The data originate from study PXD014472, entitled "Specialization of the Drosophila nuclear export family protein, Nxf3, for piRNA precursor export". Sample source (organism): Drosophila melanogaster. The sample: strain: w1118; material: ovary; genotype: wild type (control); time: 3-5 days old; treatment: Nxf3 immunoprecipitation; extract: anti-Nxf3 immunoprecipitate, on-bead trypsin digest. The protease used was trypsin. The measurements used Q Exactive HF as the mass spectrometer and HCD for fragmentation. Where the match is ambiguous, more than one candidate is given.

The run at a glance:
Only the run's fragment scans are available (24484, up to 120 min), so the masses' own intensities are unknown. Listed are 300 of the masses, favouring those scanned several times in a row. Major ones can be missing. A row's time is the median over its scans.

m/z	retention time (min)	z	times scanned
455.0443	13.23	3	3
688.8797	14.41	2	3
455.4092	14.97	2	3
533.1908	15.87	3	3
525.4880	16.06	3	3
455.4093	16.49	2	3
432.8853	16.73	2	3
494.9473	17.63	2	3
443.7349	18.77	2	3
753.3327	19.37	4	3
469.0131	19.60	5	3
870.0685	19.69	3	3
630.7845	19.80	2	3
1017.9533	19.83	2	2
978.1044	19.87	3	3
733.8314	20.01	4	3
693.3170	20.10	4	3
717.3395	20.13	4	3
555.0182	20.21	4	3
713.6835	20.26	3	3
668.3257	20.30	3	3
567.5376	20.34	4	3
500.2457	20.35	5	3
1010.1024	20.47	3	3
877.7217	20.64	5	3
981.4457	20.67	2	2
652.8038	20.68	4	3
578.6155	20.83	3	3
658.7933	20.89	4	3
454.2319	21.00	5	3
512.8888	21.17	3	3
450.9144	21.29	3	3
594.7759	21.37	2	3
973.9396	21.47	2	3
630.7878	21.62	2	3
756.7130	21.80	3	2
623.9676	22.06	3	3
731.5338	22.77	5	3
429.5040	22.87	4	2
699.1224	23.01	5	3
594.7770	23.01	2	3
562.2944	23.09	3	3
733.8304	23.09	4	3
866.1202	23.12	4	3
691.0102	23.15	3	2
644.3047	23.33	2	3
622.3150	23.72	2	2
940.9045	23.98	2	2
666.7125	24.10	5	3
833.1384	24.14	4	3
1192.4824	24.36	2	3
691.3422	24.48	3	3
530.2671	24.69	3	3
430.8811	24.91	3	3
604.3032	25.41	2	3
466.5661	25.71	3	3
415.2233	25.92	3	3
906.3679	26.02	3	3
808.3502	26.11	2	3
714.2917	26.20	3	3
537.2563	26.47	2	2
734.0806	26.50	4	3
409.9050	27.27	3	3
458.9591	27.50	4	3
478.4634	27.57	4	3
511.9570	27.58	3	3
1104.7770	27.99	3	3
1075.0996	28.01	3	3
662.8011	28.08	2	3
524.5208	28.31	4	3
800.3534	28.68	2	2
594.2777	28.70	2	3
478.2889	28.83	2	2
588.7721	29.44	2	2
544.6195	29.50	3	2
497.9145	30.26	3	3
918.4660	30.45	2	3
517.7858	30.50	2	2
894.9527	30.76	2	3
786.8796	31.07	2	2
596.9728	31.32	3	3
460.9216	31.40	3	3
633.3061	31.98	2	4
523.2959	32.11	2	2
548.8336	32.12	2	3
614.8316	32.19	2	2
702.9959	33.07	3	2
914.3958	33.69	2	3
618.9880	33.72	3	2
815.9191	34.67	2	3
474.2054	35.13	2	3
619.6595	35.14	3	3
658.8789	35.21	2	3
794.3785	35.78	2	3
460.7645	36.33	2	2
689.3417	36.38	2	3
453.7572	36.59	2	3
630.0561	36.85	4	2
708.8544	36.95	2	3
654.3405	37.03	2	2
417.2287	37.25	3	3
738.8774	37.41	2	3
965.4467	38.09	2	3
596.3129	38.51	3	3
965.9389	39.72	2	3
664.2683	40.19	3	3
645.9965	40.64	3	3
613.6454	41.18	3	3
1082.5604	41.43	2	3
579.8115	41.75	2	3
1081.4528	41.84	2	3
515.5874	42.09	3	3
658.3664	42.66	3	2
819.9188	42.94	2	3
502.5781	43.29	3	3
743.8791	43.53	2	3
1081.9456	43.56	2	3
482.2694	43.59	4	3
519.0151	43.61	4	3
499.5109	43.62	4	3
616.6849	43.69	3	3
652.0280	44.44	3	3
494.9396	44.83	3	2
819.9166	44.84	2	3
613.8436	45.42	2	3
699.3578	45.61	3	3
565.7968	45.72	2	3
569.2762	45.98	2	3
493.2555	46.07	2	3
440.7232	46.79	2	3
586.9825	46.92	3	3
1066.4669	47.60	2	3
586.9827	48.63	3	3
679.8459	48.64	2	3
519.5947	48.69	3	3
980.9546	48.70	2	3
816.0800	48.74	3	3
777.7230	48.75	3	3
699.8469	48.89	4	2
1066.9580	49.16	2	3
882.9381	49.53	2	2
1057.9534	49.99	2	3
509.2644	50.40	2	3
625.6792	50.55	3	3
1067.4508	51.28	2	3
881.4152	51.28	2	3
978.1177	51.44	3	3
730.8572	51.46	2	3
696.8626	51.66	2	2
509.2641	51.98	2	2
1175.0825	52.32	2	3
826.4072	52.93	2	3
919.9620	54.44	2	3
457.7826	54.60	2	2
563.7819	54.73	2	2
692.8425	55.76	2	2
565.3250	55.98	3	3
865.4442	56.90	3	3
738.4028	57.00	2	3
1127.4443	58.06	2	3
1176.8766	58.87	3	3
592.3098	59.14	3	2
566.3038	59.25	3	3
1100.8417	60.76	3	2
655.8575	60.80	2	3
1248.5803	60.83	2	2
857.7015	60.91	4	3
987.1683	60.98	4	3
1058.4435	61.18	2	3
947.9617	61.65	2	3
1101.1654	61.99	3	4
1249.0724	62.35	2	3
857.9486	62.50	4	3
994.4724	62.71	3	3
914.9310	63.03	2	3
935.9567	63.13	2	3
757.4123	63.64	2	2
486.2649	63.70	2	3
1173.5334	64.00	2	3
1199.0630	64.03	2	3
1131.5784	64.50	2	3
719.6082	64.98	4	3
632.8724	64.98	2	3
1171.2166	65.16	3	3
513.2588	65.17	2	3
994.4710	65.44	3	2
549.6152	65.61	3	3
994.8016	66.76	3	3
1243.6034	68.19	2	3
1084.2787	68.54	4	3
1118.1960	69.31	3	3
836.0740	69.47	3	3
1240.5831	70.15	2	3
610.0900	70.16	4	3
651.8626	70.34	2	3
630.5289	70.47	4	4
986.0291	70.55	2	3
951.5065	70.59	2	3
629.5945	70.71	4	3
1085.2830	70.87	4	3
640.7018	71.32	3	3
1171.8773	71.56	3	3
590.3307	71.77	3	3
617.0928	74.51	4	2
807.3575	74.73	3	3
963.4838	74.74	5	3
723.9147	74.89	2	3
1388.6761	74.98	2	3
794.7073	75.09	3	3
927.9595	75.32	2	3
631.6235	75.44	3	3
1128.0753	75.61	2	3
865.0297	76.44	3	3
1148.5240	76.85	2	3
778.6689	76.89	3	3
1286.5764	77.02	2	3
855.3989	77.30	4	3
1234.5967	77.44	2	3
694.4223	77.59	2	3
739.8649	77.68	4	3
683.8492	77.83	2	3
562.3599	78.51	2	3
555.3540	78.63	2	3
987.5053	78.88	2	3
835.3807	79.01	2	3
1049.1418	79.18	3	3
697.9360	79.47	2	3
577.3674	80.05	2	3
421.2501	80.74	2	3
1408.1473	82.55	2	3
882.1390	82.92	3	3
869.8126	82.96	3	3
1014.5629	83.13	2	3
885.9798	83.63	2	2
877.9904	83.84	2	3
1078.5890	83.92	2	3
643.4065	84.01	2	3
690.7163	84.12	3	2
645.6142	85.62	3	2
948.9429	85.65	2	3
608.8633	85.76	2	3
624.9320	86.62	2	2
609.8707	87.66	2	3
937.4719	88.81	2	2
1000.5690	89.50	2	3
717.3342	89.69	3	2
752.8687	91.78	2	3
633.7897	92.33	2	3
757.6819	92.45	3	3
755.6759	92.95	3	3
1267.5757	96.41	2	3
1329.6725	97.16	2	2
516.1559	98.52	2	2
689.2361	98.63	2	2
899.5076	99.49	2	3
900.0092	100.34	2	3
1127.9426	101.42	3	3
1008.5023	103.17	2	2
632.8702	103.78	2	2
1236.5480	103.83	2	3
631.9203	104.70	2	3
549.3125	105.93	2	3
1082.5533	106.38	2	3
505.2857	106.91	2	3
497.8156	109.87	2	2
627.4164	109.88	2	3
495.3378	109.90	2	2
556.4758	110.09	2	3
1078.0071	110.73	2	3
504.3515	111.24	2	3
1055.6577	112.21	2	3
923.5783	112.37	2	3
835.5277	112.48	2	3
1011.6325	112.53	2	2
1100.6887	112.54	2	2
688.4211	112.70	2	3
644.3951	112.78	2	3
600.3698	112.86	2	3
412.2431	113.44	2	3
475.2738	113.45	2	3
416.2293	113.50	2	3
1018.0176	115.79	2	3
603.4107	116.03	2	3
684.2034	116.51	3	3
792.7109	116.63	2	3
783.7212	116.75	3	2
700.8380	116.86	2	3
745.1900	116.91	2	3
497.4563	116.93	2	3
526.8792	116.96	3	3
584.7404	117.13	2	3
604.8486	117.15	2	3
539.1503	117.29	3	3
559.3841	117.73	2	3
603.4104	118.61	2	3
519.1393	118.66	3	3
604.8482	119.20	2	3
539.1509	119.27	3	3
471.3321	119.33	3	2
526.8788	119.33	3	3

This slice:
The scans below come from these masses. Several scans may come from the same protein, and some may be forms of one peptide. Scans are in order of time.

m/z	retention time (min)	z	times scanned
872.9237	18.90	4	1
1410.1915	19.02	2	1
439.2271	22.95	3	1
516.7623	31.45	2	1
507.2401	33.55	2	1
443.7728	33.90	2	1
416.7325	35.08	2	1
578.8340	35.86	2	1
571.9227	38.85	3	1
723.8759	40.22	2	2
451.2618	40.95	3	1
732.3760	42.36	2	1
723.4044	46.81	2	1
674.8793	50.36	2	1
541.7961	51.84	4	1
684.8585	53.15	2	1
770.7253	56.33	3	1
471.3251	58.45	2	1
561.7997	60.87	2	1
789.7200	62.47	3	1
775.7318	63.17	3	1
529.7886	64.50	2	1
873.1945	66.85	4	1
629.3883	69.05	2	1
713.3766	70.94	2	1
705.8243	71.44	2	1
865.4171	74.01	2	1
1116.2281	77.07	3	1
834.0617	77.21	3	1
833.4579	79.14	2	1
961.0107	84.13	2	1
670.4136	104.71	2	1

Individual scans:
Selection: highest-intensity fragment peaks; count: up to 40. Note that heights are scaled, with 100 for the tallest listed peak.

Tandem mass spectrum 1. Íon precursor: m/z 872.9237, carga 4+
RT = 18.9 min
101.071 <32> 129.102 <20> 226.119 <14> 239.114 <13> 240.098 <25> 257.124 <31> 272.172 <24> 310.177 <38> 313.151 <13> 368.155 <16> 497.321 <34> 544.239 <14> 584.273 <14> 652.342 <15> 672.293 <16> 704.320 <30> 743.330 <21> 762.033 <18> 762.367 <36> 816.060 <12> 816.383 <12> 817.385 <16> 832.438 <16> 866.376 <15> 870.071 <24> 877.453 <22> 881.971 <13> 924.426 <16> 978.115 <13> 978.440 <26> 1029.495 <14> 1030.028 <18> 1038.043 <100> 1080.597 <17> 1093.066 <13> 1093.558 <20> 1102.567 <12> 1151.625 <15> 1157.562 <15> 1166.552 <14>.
Proposed sequence: N[Deamidated]GDKQQAGTQQQQ[Deamidated]PSQVQQQQAAQQQQPKPR, 45%; else N[Deamidated]GDKQQAGTQQQQPSQVQQQQAAQQQQPKPR isolated at M+1, 10%; else N[Deamidated]GDKQQAGTQ[Deamidated]QQQPSQVQQQQAAQQQQPKPR, 10%; else N[Deamidated]GDKQQAGTQQ[Deamidated]QQPSQVQQQQAAQQQQPKPR, 10%
Peaks accounted for (best match): y2 (272.17) | y4 (497.32) | y9 (1080.60) | y10 (1151.63) | y14 2+ (832.44) | y15 2+ (881.97) | y18 2+ (1038.04) | y19 2+ (1102.57) | b5 (544.24) | b6 (672.29) | b7 (743.33) | y19-H2O 2+ (1093.56) | internal-QAG (257.12) | internal-PSQ (313.15) | Imm-Q (101.07)

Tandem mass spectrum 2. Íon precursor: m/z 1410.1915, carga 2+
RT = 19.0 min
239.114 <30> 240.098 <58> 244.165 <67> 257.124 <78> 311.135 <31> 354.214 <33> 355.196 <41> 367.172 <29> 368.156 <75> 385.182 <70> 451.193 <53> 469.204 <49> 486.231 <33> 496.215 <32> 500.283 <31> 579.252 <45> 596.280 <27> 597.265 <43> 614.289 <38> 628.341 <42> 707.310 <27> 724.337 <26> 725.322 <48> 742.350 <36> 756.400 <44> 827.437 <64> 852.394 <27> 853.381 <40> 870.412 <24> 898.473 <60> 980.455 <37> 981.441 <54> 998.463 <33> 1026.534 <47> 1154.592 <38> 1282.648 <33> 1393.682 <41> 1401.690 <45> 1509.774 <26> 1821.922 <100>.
Proposed sequence: QQAGTQQQQPSQVQQQQAAQQQQPK, 99%
Peaks accounted for: y2 (244.17) | y4 (500.28) | y5 (628.34) | y6 (756.40) | y7 (827.44) | y8 (898.47) | y9 (1026.53) | y10 (1154.59) | y11 (1282.65) | y13 (1509.77) | y16 (1821.92) | b2 (257.12) | b4 (385.18) | b5 (486.23) | b6 (614.29) | b7 (742.35) | b8 (870.41) | b9 (998.46) | y3-H2O (354.21) | y3-NH3 (355.20) | y12-NH3 (1393.68) | b2-H2O (239.11) | b2-NH3 (240.10) | b3-NH3 (311.14) | b4-H2O (367.17) | b4-NH3 (368.16) | b5-NH3 (469.20) | b6-H2O (596.28) | b6-NH3 (597.27) | b7-H2O (724.34) | b7-NH3 (725.32) | b8-H2O (852.39) | b8-NH3 (853.38) | b9-H2O (980.46) | b9-NH3 (981.44) | parent-NH3 2+ (1401.69)

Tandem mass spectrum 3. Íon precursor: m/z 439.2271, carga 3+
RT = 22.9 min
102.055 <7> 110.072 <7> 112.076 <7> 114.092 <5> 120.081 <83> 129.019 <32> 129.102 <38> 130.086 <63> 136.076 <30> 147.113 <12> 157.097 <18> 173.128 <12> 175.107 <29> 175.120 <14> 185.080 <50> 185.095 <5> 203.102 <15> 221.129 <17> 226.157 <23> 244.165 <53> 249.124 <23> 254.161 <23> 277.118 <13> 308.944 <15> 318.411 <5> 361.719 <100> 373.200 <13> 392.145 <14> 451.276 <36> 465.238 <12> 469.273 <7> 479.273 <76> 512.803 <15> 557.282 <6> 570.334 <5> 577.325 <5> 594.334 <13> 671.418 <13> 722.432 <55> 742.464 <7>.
Proposed sequence: TTFEDPRPGAPK, 90%
Peaks accounted for: y1 (147.11) | y2 (244.17) | y5 (469.27) | y7 (722.43) | y7 2+ (361.72) | y10 2+ (557.28) | b2 (203.10) | y1-H2O (129.10) | y1-NH3 (130.09) | y2-H2O (226.16) | b2-H2O (185.10) | a2 (175.11) | internal-TF-CO (221.13) | internal-TF (249.12) | internal-PR (254.16) | internal-FE (277.12) | internal-FED (392.15) | internal-PRPGA (479.27) | Imm-E (102.06) | Imm-F (120.08)

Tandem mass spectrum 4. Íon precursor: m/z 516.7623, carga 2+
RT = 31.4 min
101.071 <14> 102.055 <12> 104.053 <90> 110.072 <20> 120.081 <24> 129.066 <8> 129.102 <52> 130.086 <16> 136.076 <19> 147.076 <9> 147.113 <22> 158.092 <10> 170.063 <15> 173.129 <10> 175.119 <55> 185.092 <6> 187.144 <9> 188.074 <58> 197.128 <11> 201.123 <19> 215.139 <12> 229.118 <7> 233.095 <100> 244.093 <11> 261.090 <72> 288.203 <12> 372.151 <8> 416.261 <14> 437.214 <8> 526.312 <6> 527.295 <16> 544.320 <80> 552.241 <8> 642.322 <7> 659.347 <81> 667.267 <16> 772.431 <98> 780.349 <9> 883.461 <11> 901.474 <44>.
Proposed sequence: MEIDQQLR, 99%
Peaks accounted for: y1 (175.12) | y2 (288.20) | y3 (416.26) | y4 (544.32) | y5 (659.35) | y6 (772.43) | y7 (901.47) | b2 (261.09) | y1-NH3 (158.09) | y4-H2O (526.31) | y4-NH3 (527.30) | y5-NH3 (642.32) | y7-H2O (883.46) | a2 (233.10) | internal-ID-CO (201.12) | internal-ID (229.12) | internal-DQ (244.09) | internal-DQQ (372.15) | Imm-Q (101.07) | Imm-E (102.06) | Imm-M (104.05)

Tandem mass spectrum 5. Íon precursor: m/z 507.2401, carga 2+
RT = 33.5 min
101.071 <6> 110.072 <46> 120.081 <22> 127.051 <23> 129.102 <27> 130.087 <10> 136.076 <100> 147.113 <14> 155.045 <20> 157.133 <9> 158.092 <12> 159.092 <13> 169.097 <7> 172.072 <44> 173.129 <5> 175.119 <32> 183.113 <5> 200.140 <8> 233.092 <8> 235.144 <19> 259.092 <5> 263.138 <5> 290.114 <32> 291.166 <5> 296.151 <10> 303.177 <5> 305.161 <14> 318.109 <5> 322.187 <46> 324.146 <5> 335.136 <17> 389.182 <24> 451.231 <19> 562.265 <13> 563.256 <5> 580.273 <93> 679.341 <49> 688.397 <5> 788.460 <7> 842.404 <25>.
Proposed sequence: GNYVEEFR, 99%
Peaks accounted for: y1 (175.12) | y2 (322.19) | y3 (451.23) | y4 (580.27) | y5 (679.34) | y6 (842.40) | b2 (172.07) | b3 (335.14) | y1-NH3 (158.09) | y2-NH3 (305.16) | y4-H2O (562.27) | b2-NH3 (155.05) | b3-NH3 (318.11) | internal-YV-CO (235.14) | internal-EE (259.09) | internal-YV (263.14) | Imm-F (120.08) | Imm-Y (136.08)

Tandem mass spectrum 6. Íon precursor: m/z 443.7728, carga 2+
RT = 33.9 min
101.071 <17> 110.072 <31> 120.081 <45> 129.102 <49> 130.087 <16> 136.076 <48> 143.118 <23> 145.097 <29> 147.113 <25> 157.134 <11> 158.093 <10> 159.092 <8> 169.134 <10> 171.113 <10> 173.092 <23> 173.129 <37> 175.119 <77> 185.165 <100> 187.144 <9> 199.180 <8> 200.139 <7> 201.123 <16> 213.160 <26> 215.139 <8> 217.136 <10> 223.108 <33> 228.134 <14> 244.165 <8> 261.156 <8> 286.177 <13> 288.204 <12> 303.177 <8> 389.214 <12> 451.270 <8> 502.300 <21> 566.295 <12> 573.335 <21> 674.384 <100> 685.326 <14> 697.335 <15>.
Proposed sequence: VITALVDR, 99%
Peaks accounted for: y1 (175.12) | y3 (389.21) | y4 (502.30) | y5 (573.34) | y6 (674.38) | b2 (213.16) | y1-NH3 (158.09) | a2 (185.17) | internal-ITA (286.18)

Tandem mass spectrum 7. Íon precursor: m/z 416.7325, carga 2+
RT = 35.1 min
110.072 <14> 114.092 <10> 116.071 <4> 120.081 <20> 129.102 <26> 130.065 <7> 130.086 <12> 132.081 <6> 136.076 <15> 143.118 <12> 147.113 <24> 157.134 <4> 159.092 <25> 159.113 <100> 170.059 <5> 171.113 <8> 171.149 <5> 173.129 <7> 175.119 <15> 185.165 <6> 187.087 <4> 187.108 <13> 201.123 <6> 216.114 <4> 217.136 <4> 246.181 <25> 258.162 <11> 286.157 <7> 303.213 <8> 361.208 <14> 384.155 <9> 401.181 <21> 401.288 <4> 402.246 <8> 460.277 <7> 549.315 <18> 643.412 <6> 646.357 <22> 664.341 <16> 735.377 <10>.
Proposed sequence: SVWVDVK, 99%
Peaks accounted for: y1 (147.11) | y2 (246.18) | y3 (361.21) | y4 (460.28) | y5 (646.36) | b2 (187.11) | y1-H2O (129.10) | y1-NH3 (130.09) | a2 (159.11) | internal-VW-CO (258.16) | internal-VW (286.16) | internal-WVD (401.18) | Imm-W (159.09)

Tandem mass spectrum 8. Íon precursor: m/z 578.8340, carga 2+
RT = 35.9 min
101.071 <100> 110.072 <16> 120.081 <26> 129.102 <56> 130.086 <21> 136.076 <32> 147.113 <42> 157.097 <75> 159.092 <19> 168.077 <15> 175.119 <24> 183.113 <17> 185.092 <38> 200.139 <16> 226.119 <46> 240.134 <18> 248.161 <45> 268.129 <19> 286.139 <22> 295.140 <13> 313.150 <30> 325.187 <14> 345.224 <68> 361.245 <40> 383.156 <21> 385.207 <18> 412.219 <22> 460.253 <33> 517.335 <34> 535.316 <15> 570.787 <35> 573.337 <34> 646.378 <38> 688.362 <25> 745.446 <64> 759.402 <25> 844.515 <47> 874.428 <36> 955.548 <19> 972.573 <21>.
Proposed sequence: SPQVVEGVLTK, 99%
Peaks accounted for: y1 (147.11) | y2 (248.16) | y3 (361.25) | y5 (517.34) | y6 (646.38) | y7 (745.45) | y8 (844.52) | y9 (972.57) | y10 2+ (535.32) | b2 (185.09) | b3 (313.15) | b4 (412.22) | y1-H2O (129.10) | y1-NH3 (130.09) | y9-NH3 (955.55) | b3-H2O (295.14) | a2 (157.10) | internal-PQ (226.12) | internal-VEG-H2O (268.13) | internal-VEG (286.14) | internal-PQV (325.19) | internal-VVEG (385.21) | Imm-Q (101.07)

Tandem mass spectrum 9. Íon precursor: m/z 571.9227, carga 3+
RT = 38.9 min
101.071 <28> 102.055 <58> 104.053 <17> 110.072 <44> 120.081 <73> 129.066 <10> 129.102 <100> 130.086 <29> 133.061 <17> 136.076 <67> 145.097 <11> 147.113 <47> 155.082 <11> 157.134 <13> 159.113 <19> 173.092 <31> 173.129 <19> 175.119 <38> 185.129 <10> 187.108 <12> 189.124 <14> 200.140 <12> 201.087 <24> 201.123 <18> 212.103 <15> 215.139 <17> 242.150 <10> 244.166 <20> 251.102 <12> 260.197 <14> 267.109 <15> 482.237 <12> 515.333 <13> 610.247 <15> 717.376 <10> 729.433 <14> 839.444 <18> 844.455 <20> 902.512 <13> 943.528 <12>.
Proposed sequence: HELDDEEEDLNDLK, 90%
Peaks accounted for: y1 (147.11) | y2 (260.20) | y6 (717.38) | b2 (267.11) | b5 (610.25) | y1-H2O (129.10) | y1-NH3 (130.09) | Imm-E (102.06) | Imm-H (110.07)

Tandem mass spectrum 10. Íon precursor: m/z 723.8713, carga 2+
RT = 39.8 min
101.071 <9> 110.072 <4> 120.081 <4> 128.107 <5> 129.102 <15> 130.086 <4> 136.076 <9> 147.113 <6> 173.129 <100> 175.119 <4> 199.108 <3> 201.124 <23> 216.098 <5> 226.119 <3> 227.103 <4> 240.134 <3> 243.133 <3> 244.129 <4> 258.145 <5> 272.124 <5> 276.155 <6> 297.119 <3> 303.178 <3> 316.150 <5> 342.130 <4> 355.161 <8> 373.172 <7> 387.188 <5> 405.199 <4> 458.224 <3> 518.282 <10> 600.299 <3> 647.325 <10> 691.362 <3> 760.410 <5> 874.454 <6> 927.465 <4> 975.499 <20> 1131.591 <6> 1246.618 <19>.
Proposed sequence: TVDGVTNIELEEK, 99%
Peaks accounted for: y1 (147.11) | y2 (276.16) | y3 (405.20) | y4 (518.28) | y5 (647.33) | y6 (760.41) | y7 (874.45) | y8 (975.50) | y10 (1131.59) | y11 (1246.62) | b2 (201.12) | b3 (316.15) | b4 (373.17) | y1-H2O (129.10) | y1-NH3 (130.09) | y2-H2O (258.15) | y3-H2O (387.19) | b4-H2O (355.16) | a2 (173.13) | internal-TN (216.10) | internal-IE (243.13) | internal-VDG (272.12) | internal-TNIE (458.22)

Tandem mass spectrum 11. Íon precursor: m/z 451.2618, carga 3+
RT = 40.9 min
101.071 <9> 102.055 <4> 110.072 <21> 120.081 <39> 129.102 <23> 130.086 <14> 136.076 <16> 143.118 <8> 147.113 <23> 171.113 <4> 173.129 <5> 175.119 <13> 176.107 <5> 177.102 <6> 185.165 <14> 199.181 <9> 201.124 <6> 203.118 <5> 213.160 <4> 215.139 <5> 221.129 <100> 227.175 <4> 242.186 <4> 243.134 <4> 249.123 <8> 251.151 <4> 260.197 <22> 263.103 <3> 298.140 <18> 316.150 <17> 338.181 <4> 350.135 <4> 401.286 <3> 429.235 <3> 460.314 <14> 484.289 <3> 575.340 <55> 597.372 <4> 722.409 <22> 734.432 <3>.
Proposed sequence: VLLEYHLSHLK, 99%
Peaks accounted for: y1 (147.11) | y2 (260.20) | y4 (484.29) | y5 (597.37) | y6 (734.43) | b2 (213.16) | y1-H2O (129.10) | y1-NH3 (130.09) | y2-H2O (242.19) | a2 (185.17) | internal-HLS (338.18) | Imm-E (102.06) | Imm-H (110.07) | Imm-Y (136.08)

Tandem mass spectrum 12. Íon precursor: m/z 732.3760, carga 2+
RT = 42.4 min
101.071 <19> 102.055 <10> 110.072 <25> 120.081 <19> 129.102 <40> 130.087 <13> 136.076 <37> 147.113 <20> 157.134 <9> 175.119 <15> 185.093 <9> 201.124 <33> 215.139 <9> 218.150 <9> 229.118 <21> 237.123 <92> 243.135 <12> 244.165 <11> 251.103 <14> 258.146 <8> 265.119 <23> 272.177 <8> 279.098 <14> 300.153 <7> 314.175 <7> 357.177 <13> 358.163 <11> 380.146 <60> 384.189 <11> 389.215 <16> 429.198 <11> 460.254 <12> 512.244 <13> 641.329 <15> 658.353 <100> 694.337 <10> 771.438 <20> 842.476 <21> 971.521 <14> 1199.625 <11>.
Proposed sequence: TYDLEALPTANQK, 99%
Peaks accounted for: y1 (147.11) | y3 (389.22) | y4 (460.25) | y6 (658.35) | y7 (771.44) | y8 (842.48) | y9 (971.52) | y11 (1199.63) | b2 (265.12) | b3 (380.15) | y1-H2O (129.10) | y1-NH3 (130.09) | y2-NH3 (258.15) | y6-NH3 (641.33) | a2 (237.12) | internal-DL-CO (201.12) | internal-LE-CO (215.14) | internal-DL (229.12) | internal-LE (243.14) | internal-YD-CO (251.10) | internal-YD (279.10) | internal-DLE (358.16) | internal-PTAN (384.19) | internal-DLEA (429.20) | internal-PTANQ (512.24) | Imm-Q (101.07) | Imm-E (102.06) | Imm-Y (136.08)

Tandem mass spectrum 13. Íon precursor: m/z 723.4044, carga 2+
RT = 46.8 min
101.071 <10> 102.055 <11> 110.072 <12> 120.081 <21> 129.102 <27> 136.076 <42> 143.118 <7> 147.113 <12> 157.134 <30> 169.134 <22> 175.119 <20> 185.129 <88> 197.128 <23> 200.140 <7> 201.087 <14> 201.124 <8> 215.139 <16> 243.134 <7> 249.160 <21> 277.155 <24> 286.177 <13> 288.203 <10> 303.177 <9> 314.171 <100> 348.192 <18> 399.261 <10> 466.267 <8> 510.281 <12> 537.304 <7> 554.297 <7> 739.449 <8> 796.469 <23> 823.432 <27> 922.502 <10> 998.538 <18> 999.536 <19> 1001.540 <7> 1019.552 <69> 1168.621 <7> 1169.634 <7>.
Proposed sequence: IAEIPVGGTAAATFK, 99%
Peaks accounted for: y1 (147.11) | y4 (466.27) | y5 (537.30) | y9 (823.43) | y10 (922.50) | y11 (1019.55) | y11 2+ (510.28) | b2 (185.13) | b3 (314.17) | y1-H2O (129.10) | y2-NH3 (277.16) | y11-H2O (1001.54) | a2 (157.13) | a3 (286.18) | internal-PV-CO (169.13) | internal-PV (197.13) | internal-AE (201.09) | internal-EI-CO (215.14) | internal-EI (243.13) | Imm-E (102.06) | Imm-F (120.08)

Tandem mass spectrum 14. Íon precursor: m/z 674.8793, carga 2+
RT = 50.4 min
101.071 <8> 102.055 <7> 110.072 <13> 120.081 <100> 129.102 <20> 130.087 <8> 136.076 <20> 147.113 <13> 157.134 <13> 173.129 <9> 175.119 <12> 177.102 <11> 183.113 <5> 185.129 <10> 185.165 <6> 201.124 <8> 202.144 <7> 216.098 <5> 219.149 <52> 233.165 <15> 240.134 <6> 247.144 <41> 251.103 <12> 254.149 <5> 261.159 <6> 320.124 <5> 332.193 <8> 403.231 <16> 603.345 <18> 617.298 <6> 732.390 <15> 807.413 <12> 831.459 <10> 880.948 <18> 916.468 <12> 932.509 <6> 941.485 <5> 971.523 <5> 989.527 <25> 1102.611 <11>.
Proposed sequence: VFIGTVESIANAK, 99%
Peaks accounted for: y1 (147.11) | y3 (332.19) | y4 (403.23) | y6 (603.35) | y7 (732.39) | y8 (831.46) | y9 (932.51) | y10 (989.53) | y11 (1102.61) | b2 (247.14) | y1-H2O (129.10) | y1-NH3 (130.09) | y2-NH3 (201.12) | y10-H2O (971.52) | a2 (219.15) | internal-IA-CO (157.13) | internal-IA (185.13) | internal-FI-CO (233.17) | internal-FI (261.16) | Imm-E (102.06) | Imm-F (120.08)

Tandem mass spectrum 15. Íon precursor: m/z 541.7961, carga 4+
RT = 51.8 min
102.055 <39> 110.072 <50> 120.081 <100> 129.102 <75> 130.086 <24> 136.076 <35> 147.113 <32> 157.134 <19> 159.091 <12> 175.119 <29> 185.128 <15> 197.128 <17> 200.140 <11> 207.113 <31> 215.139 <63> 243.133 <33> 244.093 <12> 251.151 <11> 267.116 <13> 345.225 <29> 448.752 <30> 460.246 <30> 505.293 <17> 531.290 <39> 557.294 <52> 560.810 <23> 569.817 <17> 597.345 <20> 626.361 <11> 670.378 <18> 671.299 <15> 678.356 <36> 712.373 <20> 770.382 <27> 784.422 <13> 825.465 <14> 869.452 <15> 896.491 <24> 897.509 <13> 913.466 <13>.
Proposed sequence: no reliable match

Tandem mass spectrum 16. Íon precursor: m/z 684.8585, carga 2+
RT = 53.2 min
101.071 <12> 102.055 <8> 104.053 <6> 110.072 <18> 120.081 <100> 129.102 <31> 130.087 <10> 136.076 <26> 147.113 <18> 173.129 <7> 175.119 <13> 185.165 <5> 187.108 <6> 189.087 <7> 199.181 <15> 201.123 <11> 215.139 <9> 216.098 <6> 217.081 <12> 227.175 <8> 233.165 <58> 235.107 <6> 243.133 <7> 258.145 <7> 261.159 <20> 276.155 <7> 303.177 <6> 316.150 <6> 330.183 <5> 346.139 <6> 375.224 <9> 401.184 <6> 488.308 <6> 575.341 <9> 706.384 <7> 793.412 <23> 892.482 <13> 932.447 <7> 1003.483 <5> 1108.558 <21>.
Proposed sequence: IFSEVSMSLVEK, 99%
Peaks accounted for: y1 (147.11) | y2 (276.16) | y3 (375.22) | y4 (488.31) | y5 (575.34) | y6 (706.38) | y7 (793.41) | y8 (892.48) | y10 (1108.56) | b2 (261.16) | y1-H2O (129.10) | y1-NH3 (130.09) | y2-H2O (258.15) | b3-H2O (330.18) | a2 (233.17) | internal-SL-CO (173.13) | internal-VS (187.11) | internal-SE-CO (189.09) | internal-SL (201.12) | internal-SE (217.08) | internal-FS (235.11) | internal-SEV (316.15) | Imm-E (102.06) | Imm-M (104.05) | Imm-F (120.08)

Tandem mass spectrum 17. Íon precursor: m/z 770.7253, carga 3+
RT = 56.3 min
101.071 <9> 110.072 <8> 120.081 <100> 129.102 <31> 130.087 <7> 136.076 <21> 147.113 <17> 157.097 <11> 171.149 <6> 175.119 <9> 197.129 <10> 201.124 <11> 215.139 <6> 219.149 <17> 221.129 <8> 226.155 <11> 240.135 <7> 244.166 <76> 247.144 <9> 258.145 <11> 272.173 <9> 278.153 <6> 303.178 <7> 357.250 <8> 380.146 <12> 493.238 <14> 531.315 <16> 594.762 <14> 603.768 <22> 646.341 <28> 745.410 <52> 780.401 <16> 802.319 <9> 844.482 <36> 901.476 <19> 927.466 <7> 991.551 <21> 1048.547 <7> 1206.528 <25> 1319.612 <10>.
Proposed sequence: VGTFADKQDEDLFVVDSSLPK, 99%
Peaks accounted for: y1 (147.11) | y2 (244.17) | y3 (357.25) | y5 (531.32) | y6 (646.34) | y7 (745.41) | y8 (844.48) | y9 (991.55) | b2 (157.10) | b3 (258.15) | b11 (1206.53) | b11 2+ (603.77) | b12 (1319.61) | y1-NH3 (130.09) | y2-H2O (226.16) | b3-H2O (240.14) | b11-H2O 2+ (594.76) | a2 (129.10) | internal-SL (201.12) | internal-FV-CO (219.15) | internal-FV (247.14) | Imm-Q (101.07) | Imm-F (120.08)

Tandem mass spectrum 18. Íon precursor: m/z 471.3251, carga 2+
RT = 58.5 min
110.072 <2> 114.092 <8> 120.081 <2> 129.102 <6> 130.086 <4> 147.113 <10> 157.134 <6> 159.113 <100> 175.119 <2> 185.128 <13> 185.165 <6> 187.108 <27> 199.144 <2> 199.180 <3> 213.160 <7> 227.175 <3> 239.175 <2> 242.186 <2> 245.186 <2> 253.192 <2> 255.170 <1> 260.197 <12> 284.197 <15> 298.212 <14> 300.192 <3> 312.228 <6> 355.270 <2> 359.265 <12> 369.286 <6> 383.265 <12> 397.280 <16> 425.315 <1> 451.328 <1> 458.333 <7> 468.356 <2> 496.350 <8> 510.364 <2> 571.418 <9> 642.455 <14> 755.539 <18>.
Proposed sequence: SVLALVVLK, 99%
Peaks accounted for: y1 (147.11) | y2 (260.20) | y3 (359.27) | y4 (458.33) | y5 (571.42) | y6 (642.46) | y7 (755.54) | b2 (187.11) | b3 (300.19) | y1-H2O (129.10) | y1-NH3 (130.09) | y2-H2O (242.19) | a2 (159.11) | internal-LA-CO (157.13) | internal-LA (185.13) | internal-VL-CO (185.17) | internal-VV (199.14) | internal-VL (213.16) | internal-VLA (284.20) | internal-LAL (298.21) | internal-LVV (312.23) | internal-ALVV (383.27) | internal-VLAL (397.28) | internal-LVVL (425.32)

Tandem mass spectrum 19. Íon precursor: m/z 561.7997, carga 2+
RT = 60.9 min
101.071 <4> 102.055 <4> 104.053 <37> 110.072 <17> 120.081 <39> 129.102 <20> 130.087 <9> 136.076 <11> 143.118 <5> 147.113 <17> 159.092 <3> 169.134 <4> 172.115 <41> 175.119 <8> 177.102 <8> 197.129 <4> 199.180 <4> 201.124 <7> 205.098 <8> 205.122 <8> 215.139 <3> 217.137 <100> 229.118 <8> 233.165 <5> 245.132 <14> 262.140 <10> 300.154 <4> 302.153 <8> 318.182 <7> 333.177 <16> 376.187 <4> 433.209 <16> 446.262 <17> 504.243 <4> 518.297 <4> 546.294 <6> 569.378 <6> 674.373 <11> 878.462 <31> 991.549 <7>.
Proposed sequence: MLGFIDLADK, 99%
Peaks accounted for: y1 (147.11) | y2 (262.14) | y3 (333.18) | y4 (446.26) | y6 (674.37) | y8 (878.46) | y9 (991.55) | b2 (245.13) | b3 (302.15) | y1-H2O (129.10) | y1-NH3 (130.09) | a2 (217.14) | internal-GF-CO (177.10) | internal-ID-CO (201.12) | internal-GF (205.10) | internal-ID (229.12) | internal-DLA (300.15) | internal-LGF (318.18) | internal-FID (376.19) | internal-GFID (433.21) | Imm-M (104.05) | Imm-F (120.08)

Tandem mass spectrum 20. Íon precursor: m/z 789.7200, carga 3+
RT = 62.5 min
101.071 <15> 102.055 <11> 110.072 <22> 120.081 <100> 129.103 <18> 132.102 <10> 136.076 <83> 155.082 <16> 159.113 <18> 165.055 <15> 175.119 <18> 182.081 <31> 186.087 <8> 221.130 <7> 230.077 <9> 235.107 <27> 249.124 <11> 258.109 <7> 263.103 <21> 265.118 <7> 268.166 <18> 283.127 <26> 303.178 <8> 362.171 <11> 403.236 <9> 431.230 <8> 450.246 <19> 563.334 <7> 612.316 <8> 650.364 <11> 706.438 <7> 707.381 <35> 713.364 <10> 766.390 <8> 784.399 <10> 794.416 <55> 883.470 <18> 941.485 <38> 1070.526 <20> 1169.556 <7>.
Proposed sequence: DFVLHTAVNDGQEFSGSIFQR, 99%
Peaks accounted for: y1 (175.12) | y2 (303.18) | y3 (450.25) | y4 (563.33) | y5 (650.36) | y6 (707.38) | y7 (794.42) | y8 (941.49) | y9 (1070.53) | b2 (263.10) | b3 (362.17) | b5 (612.32) | b6 (713.36) | b7 (784.40) | b8 (883.47) | b11 (1169.56) | b7-H2O (766.39) | a2 (235.11) | internal-GQ (186.09) | internal-ND (230.08) | internal-QE (258.11) | Imm-Q (101.07) | Imm-E (102.06) | Imm-H (110.07) | Imm-F (120.08)

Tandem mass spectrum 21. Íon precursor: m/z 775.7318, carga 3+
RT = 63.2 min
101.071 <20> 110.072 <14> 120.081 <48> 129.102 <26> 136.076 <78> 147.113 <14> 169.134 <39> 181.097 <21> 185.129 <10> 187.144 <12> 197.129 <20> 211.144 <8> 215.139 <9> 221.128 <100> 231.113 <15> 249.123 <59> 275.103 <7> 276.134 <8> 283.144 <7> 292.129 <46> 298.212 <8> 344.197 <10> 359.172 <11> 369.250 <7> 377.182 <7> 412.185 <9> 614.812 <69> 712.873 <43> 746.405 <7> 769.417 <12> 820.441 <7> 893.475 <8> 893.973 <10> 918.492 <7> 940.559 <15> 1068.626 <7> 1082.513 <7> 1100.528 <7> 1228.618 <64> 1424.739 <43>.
Proposed sequence: TFYQFTLPVPEELREEAQK, 90%
Peaks accounted for: y1 (147.11) | y10 (1228.62) | y10 2+ (614.81) | y12 (1424.74) | y12 2+ (712.87) | y13 2+ (769.42) | y15 2+ (893.48) | b2 (249.12) | b3 (412.19) | y1-H2O (129.10) | b2-H2O (231.11) | a2 (221.13) | internal-PV-CO (169.13) | internal-TL-CO (187.14) | internal-PV (197.13) | internal-LP (211.14) | internal-TL (215.14) | internal-QF (276.13) | internal-YQ (292.13) | internal-QFT-H2O (359.17) | internal-QFT (377.18) | Imm-Q (101.07) | Imm-F (120.08) | Imm-Y (136.08) | y15 2+ 13C (893.97)

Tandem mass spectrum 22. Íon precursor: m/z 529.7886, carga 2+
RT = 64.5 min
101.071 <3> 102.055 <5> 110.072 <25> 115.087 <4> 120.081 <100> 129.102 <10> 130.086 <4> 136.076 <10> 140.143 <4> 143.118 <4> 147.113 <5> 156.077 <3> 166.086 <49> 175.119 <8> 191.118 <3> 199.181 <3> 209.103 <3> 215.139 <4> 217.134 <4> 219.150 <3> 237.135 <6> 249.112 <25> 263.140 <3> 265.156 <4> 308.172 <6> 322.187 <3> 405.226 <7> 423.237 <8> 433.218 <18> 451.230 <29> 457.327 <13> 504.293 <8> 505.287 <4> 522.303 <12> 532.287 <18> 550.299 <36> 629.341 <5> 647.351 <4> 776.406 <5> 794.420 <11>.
Proposed sequence: ELAHVPFVF, 99%
Peaks accounted for: y1 (166.09) | y2 (265.16) | b4 (451.23) | b5 (550.30) | b6 (647.35) | b7 (794.42) | b4-H2O (433.22) | b5-H2O (532.29) | b6-H2O (629.34) | b7-H2O (776.41) | a1 (102.06) | a2 (215.14) | a4 (423.24) | a5 (522.30) | internal-AH (209.10) | internal-HV (237.14) | internal-AHV (308.17) | internal-LAH (322.19) | internal-AHVP (405.23) | Imm-H (110.07) | Imm-F (120.08)

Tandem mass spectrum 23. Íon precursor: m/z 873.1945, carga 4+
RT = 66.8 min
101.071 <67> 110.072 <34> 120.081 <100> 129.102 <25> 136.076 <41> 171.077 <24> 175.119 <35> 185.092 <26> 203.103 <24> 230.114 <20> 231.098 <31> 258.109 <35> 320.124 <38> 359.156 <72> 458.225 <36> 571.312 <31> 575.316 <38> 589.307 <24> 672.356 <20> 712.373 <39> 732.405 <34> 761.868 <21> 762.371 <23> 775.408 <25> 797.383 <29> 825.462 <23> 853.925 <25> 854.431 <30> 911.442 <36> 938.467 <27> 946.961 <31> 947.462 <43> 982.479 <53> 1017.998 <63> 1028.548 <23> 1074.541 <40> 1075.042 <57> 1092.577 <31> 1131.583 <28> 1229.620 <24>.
Proposed sequence: TEQVLTTQAQEILAAADLATDDTHQLHGTIER, 99%
Peaks accounted for: y1 (175.12) | y5 (575.32) | y6 (712.37) | y7 (825.46) | y13 2+ (761.87) | y14 2+ (797.38) | y15 2+ (853.93) | y16 2+ (911.44) | y17 2+ (946.96) | y18 2+ (982.48) | y19 2+ (1018.00) | y20 2+ (1074.54) | b2 (231.10) | b3 (359.16) | b4 (458.23) | b5 (571.31) | b6 (672.36) | a2 (203.10) | internal-TQ (230.11) | internal-EQ (258.11) | Imm-Q (101.07) | Imm-H (110.07) | y13 2+ 13C (762.37) | y15 2+ 13C (854.43) | y17 2+ 13C (947.46) | y20 2+ 13C (1075.04)

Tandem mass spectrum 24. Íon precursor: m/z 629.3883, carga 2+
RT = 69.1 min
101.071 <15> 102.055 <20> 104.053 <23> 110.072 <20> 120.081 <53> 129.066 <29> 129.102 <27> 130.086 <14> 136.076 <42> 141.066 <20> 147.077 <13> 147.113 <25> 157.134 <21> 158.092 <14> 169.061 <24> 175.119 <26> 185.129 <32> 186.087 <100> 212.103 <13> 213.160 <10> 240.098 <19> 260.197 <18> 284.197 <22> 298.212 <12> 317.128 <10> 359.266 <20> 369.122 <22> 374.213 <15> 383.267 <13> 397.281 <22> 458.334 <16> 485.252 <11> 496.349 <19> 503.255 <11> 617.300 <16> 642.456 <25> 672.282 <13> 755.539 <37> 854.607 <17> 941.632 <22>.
Compared with scan 18, this peptide measures about 316.13 Da heavier. Shared peaks include scan 18's y1, y2, y3, y4, y6 and y7.
Proposed sequence: ANMSVLALVVLK, 99%
Peaks accounted for: y1 (147.11) | y2 (260.20) | y3 (359.27) | y4 (458.33) | y6 (642.46) | y7 (755.54) | y8 (854.61) | y9 (941.63) | b2 (186.09) | b3 (317.13) | y1-H2O (129.10) | y1-NH3 (130.09) | b2-NH3 (169.06) | a2 (158.09) | internal-LA-CO (157.13) | internal-LA (185.13) | internal-VL (213.16) | internal-VLA (284.20) | internal-LAL (298.21) | internal-ALVV (383.27) | internal-VLAL (397.28) | Imm-M (104.05)

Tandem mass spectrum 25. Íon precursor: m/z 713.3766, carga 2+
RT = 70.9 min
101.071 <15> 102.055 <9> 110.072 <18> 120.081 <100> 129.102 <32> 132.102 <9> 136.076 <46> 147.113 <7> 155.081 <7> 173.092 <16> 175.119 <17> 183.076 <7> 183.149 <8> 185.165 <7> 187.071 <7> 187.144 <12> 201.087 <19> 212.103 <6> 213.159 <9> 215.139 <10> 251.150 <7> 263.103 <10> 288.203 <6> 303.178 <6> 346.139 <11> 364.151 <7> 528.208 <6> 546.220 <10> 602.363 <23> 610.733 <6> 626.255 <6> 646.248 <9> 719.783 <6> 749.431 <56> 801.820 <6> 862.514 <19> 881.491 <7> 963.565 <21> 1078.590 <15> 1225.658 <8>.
Proposed sequence: EAFDTIFSQVLR, 99%
Peaks accounted for: y1 (175.12) | y2 (288.20) | y5 (602.36) | y6 (749.43) | y7 (862.51) | y8 (963.57) | y9 (1078.59) | y10 (1225.66) | b2 (201.09) | b2-H2O (183.08) | b5-H2O (546.22) | a1 (102.06) | a2 (173.09) | internal-VL-CO (185.17) | internal-TI-CO (187.14) | internal-VL (213.16) | internal-TI (215.14) | internal-FD (263.10) | internal-FDT-H2O (346.14) | internal-FDT (364.15) | Imm-Q (101.07) | Imm-F (120.08)

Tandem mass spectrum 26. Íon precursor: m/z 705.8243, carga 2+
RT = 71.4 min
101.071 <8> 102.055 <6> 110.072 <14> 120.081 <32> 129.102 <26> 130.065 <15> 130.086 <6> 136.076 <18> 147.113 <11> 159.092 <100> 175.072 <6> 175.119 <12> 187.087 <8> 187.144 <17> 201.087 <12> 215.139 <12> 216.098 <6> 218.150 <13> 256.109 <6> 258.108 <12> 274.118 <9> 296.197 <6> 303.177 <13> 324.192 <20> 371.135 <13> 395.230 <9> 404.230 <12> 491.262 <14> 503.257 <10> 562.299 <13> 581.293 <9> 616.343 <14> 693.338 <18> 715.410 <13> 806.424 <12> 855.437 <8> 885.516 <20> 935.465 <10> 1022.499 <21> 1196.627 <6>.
Proposed sequence: DSWSEIMASWAK, 99%
Peaks accounted for: y1 (147.11) | y2 (218.15) | y3 (404.23) | y4 (491.26) | y5 (562.30) | y6 (693.34) | y7 (806.42) | y8 (935.47) | y9 (1022.50) | y1-H2O (129.10) | y1-NH3 (130.09) | b3-H2O (371.14) | a2 (175.07) | internal-SW-H2O (256.11) | internal-SW (274.12) | Imm-E (102.06) | Imm-W (159.09)

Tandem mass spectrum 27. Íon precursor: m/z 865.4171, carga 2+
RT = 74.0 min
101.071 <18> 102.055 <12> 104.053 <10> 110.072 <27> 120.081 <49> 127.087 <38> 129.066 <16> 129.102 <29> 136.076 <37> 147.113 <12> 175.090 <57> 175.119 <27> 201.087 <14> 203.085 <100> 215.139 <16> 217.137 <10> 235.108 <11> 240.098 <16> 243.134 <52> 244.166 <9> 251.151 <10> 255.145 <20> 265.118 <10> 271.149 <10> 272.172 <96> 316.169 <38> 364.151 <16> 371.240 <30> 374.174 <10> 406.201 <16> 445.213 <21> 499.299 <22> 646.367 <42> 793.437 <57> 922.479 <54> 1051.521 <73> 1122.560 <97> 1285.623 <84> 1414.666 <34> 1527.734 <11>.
Proposed sequence: AMLEYAEEFFQVPR, 99%
Peaks accounted for: y1 (175.12) | y2 (272.17) | y3 (371.24) | y4 (499.30) | y5 (646.37) | y6 (793.44) | y7 (922.48) | y8 (1051.52) | y9 (1122.56) | y10 (1285.62) | y11 (1414.67) | b2 (203.09) | b3 (316.17) | b4 (445.21) | y2-NH3 (255.15) | a2 (175.09) | internal-AE (201.09) | internal-LE-CO (215.14) | internal-YA (235.11) | internal-LE (243.13) | internal-EYA (364.15) | internal-MLE (374.17) | internal-LEY (406.20) | Imm-Q (101.07) | Imm-E (102.06) | Imm-M (104.05) | Imm-F (120.08) | Imm-Y (136.08)

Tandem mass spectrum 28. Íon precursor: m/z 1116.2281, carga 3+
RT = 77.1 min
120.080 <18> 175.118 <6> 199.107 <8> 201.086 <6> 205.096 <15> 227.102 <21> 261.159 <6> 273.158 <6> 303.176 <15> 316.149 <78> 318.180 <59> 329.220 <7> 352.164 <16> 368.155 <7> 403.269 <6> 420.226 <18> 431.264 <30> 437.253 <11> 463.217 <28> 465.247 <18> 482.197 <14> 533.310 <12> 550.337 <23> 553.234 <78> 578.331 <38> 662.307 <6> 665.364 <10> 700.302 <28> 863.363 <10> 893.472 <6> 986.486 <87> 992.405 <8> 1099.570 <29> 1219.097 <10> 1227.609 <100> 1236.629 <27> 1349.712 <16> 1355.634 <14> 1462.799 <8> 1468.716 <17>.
Proposed sequence: unidentified

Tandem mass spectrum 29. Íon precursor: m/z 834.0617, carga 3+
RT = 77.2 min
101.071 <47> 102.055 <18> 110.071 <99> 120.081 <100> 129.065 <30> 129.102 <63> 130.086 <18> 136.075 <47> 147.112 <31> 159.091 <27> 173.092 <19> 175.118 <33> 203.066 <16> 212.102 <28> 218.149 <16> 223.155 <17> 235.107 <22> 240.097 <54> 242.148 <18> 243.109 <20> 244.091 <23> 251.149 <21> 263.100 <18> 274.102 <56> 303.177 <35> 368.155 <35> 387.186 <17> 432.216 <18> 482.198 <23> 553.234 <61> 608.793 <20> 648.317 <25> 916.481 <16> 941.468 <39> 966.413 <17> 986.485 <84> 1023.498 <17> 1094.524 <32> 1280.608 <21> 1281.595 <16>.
Proposed sequence: no reliable match

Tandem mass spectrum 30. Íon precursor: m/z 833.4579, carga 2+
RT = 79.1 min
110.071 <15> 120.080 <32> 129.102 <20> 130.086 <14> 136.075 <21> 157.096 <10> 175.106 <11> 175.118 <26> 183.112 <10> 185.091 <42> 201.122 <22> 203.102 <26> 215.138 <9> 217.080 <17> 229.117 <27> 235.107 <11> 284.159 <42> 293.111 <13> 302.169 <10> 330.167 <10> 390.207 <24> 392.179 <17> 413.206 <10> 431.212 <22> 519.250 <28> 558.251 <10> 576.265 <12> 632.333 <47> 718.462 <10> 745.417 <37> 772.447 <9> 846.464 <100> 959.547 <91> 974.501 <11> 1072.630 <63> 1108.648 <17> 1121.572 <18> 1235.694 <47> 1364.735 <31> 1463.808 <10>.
Proposed sequence: TTVEYLITLLETNR, 99%
Peaks accounted for: y1 (175.12) | y3 (390.21) | y4 (519.25) | y5 (632.33) | y6 (745.42) | y7 (846.46) | y8 (959.55) | y9 (1072.63) | y10 (1235.69) | y11 (1364.74) | y12 (1463.81) | b2 (203.10) | b3 (302.17) | b4 (431.21) | b2-H2O (185.09) | b3-H2O (284.16) | b4-H2O (413.21) | b5-H2O (576.27) | a2 (175.11) | internal-TV-H2O (183.11) | internal-TV (201.12) | internal-IT (215.14) | internal-VE (229.12) | internal-EY (293.11) | internal-TVE (330.17) | internal-VEY (392.18) | Imm-Y (136.08)

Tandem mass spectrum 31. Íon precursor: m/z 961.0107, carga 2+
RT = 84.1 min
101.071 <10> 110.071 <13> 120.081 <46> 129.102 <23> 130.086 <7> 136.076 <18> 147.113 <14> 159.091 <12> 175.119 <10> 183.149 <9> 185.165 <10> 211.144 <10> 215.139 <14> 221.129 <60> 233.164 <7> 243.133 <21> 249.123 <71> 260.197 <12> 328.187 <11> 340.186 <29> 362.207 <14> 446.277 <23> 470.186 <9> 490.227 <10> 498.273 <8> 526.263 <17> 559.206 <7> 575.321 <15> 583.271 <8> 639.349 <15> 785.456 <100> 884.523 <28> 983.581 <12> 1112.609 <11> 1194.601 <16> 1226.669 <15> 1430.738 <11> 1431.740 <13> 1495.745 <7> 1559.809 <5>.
Proposed sequence: TFLEGFNEVVPLEWLK, 99%
Peaks accounted for: y1 (147.11) | y2 (260.20) | y3 (446.28) | y4 (575.32) | y6 (785.46) | y7 (884.52) | y10 (1226.67) | y13 (1559.81) | b2 (249.12) | b3 (362.21) | y1-H2O (129.10) | y1-NH3 (130.09) | a2 (221.13) | internal-PL-CO (183.15) | internal-PL (211.14) | internal-LE-CO (215.14) | internal-LE (243.13) | internal-EVV (328.19) | internal-PLE (340.19) | internal-FNEV (490.23) | internal-PLEW (526.26) | internal-PLEWL (639.35) | Imm-F (120.08) | Imm-W (159.09)

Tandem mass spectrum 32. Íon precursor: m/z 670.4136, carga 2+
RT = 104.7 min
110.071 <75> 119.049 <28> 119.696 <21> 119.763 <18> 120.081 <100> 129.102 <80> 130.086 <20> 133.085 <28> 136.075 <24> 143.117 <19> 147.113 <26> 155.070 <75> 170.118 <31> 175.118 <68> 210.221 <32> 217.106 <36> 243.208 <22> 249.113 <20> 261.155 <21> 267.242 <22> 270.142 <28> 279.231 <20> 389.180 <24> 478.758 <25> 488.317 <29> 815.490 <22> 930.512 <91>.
Proposed sequence: no confident match

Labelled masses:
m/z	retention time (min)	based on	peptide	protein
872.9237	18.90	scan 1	N[Deamidated]GDKQQAGTQQQQ[Deamidated]PSQVQQQQAAQQQQPKPR (only a guess)	Fmr1, if the peptide is right
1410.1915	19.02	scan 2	QQAGTQQQQPSQVQQQQAAQQQQPK	Fmr1
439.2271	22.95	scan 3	TTFEDPRPGAPK	Su(dx)
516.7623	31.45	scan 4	MEIDQQLR	Fmr1
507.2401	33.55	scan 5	GNYVEEFR	Fmr1
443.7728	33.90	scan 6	VITALVDR	Klp61F
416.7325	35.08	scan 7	SVWVDVK	C3 of Bos taurus, a contaminant
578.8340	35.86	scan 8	SPQVVEGVLTK	ScpX
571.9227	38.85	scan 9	HELDDEEEDLNDLK	CG1785
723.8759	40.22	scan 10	TVDGVTNIELEEK	Fmr1
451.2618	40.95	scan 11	VLLEYHLSHLK	Fmr1
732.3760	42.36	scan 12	TYDLEALPTANQK	Acc
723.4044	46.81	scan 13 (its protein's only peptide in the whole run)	IAEIPVGGTAAATFK	protein-glutamine gamma-glutamyltransferase (Q9VLU2) (rests on one peptide)
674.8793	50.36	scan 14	VFIGTVESIANAK	Fmr1
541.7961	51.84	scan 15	unlabelled	-
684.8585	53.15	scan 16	IFSEVSMSLVEK	Klp61F
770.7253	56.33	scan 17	VGTFADKQDEDLFVVDSSLPK	CG1785
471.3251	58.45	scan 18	SVLALVVLK	RpS6
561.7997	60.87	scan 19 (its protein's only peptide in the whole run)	MLGFIDLADK	LD24381p1 (N0A2N3) (rests on one peptide)
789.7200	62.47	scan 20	DFVLHTAVNDGQEFSGSIFQR	porin
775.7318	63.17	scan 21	TFYQFTLPVPEELREEAQK	Fmr1
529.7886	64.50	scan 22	ELAHVPFVF	Fmr1
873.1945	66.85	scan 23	TEQVLTTQAQEILAAADLATDDTHQLHGTIER	Klp61F
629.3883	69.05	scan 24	ANMSVLALVVLK	RpS6
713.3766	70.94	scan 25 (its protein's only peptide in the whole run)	EAFDTIFSQVLR	Ube4B (rests on one peptide)
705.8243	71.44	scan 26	DSWSEIMASWAK	Acc
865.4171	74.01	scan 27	AMLEYAEEFFQVPR	Fmr1
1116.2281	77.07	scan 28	unlabelled	-
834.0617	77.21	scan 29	unlabelled	-
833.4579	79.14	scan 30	TTVEYLITLLETNR	Acc
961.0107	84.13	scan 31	TFLEGFNEVVPLEWLK	Su(dx)
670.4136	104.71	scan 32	unlabelled	-

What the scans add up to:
- Scans 2, 4, 5, 10, 11, 14, 21, 22 and 27: 9 peptides of Fragile X messenger ribonucleoprotein 1 homolog (Fmr1, Q9NFU0). These scans cover residues 127-145, 220-227, 249-261, 280-293, 337-367, 377-384 and 625-649 of its 684 residues. Scan 1 may belong here too.
- Scans 3 and 31: 2 peptides of E3 ubiquitin-protein ligase Su(dx) (Su(dx), Q9Y0H4). These scans cover residues 547-558 and 802-817 of its 949 residues.
- Scans 6, 16 and 23: 3 peptides of Kinesin-like protein Klp61F (Klp61F, P46863). These scans cover residues 295-302, 436-447 and 492-523 of its 1066 residues.
- Scans 9 and 17: 2 peptides of Ribosome biogenesis protein NOP53 (CG1785, Q9W3C2). These scans cover residues 42-62 and 353-366 of its 478 residues.
- Scans 12, 26 and 30: 3 peptides of Acetyl-CoA carboxylase, isoform A (Acc, A1Z784). These scans cover residues 726-739, 1518-1530 and 2089-2100 of its 2482 residues.
- Scans 18 and 24: 2 peptides of Small ribosomal subunit protein eS6 (RpS6, P29327). These scans cover residues 104-115 of its 248 residues.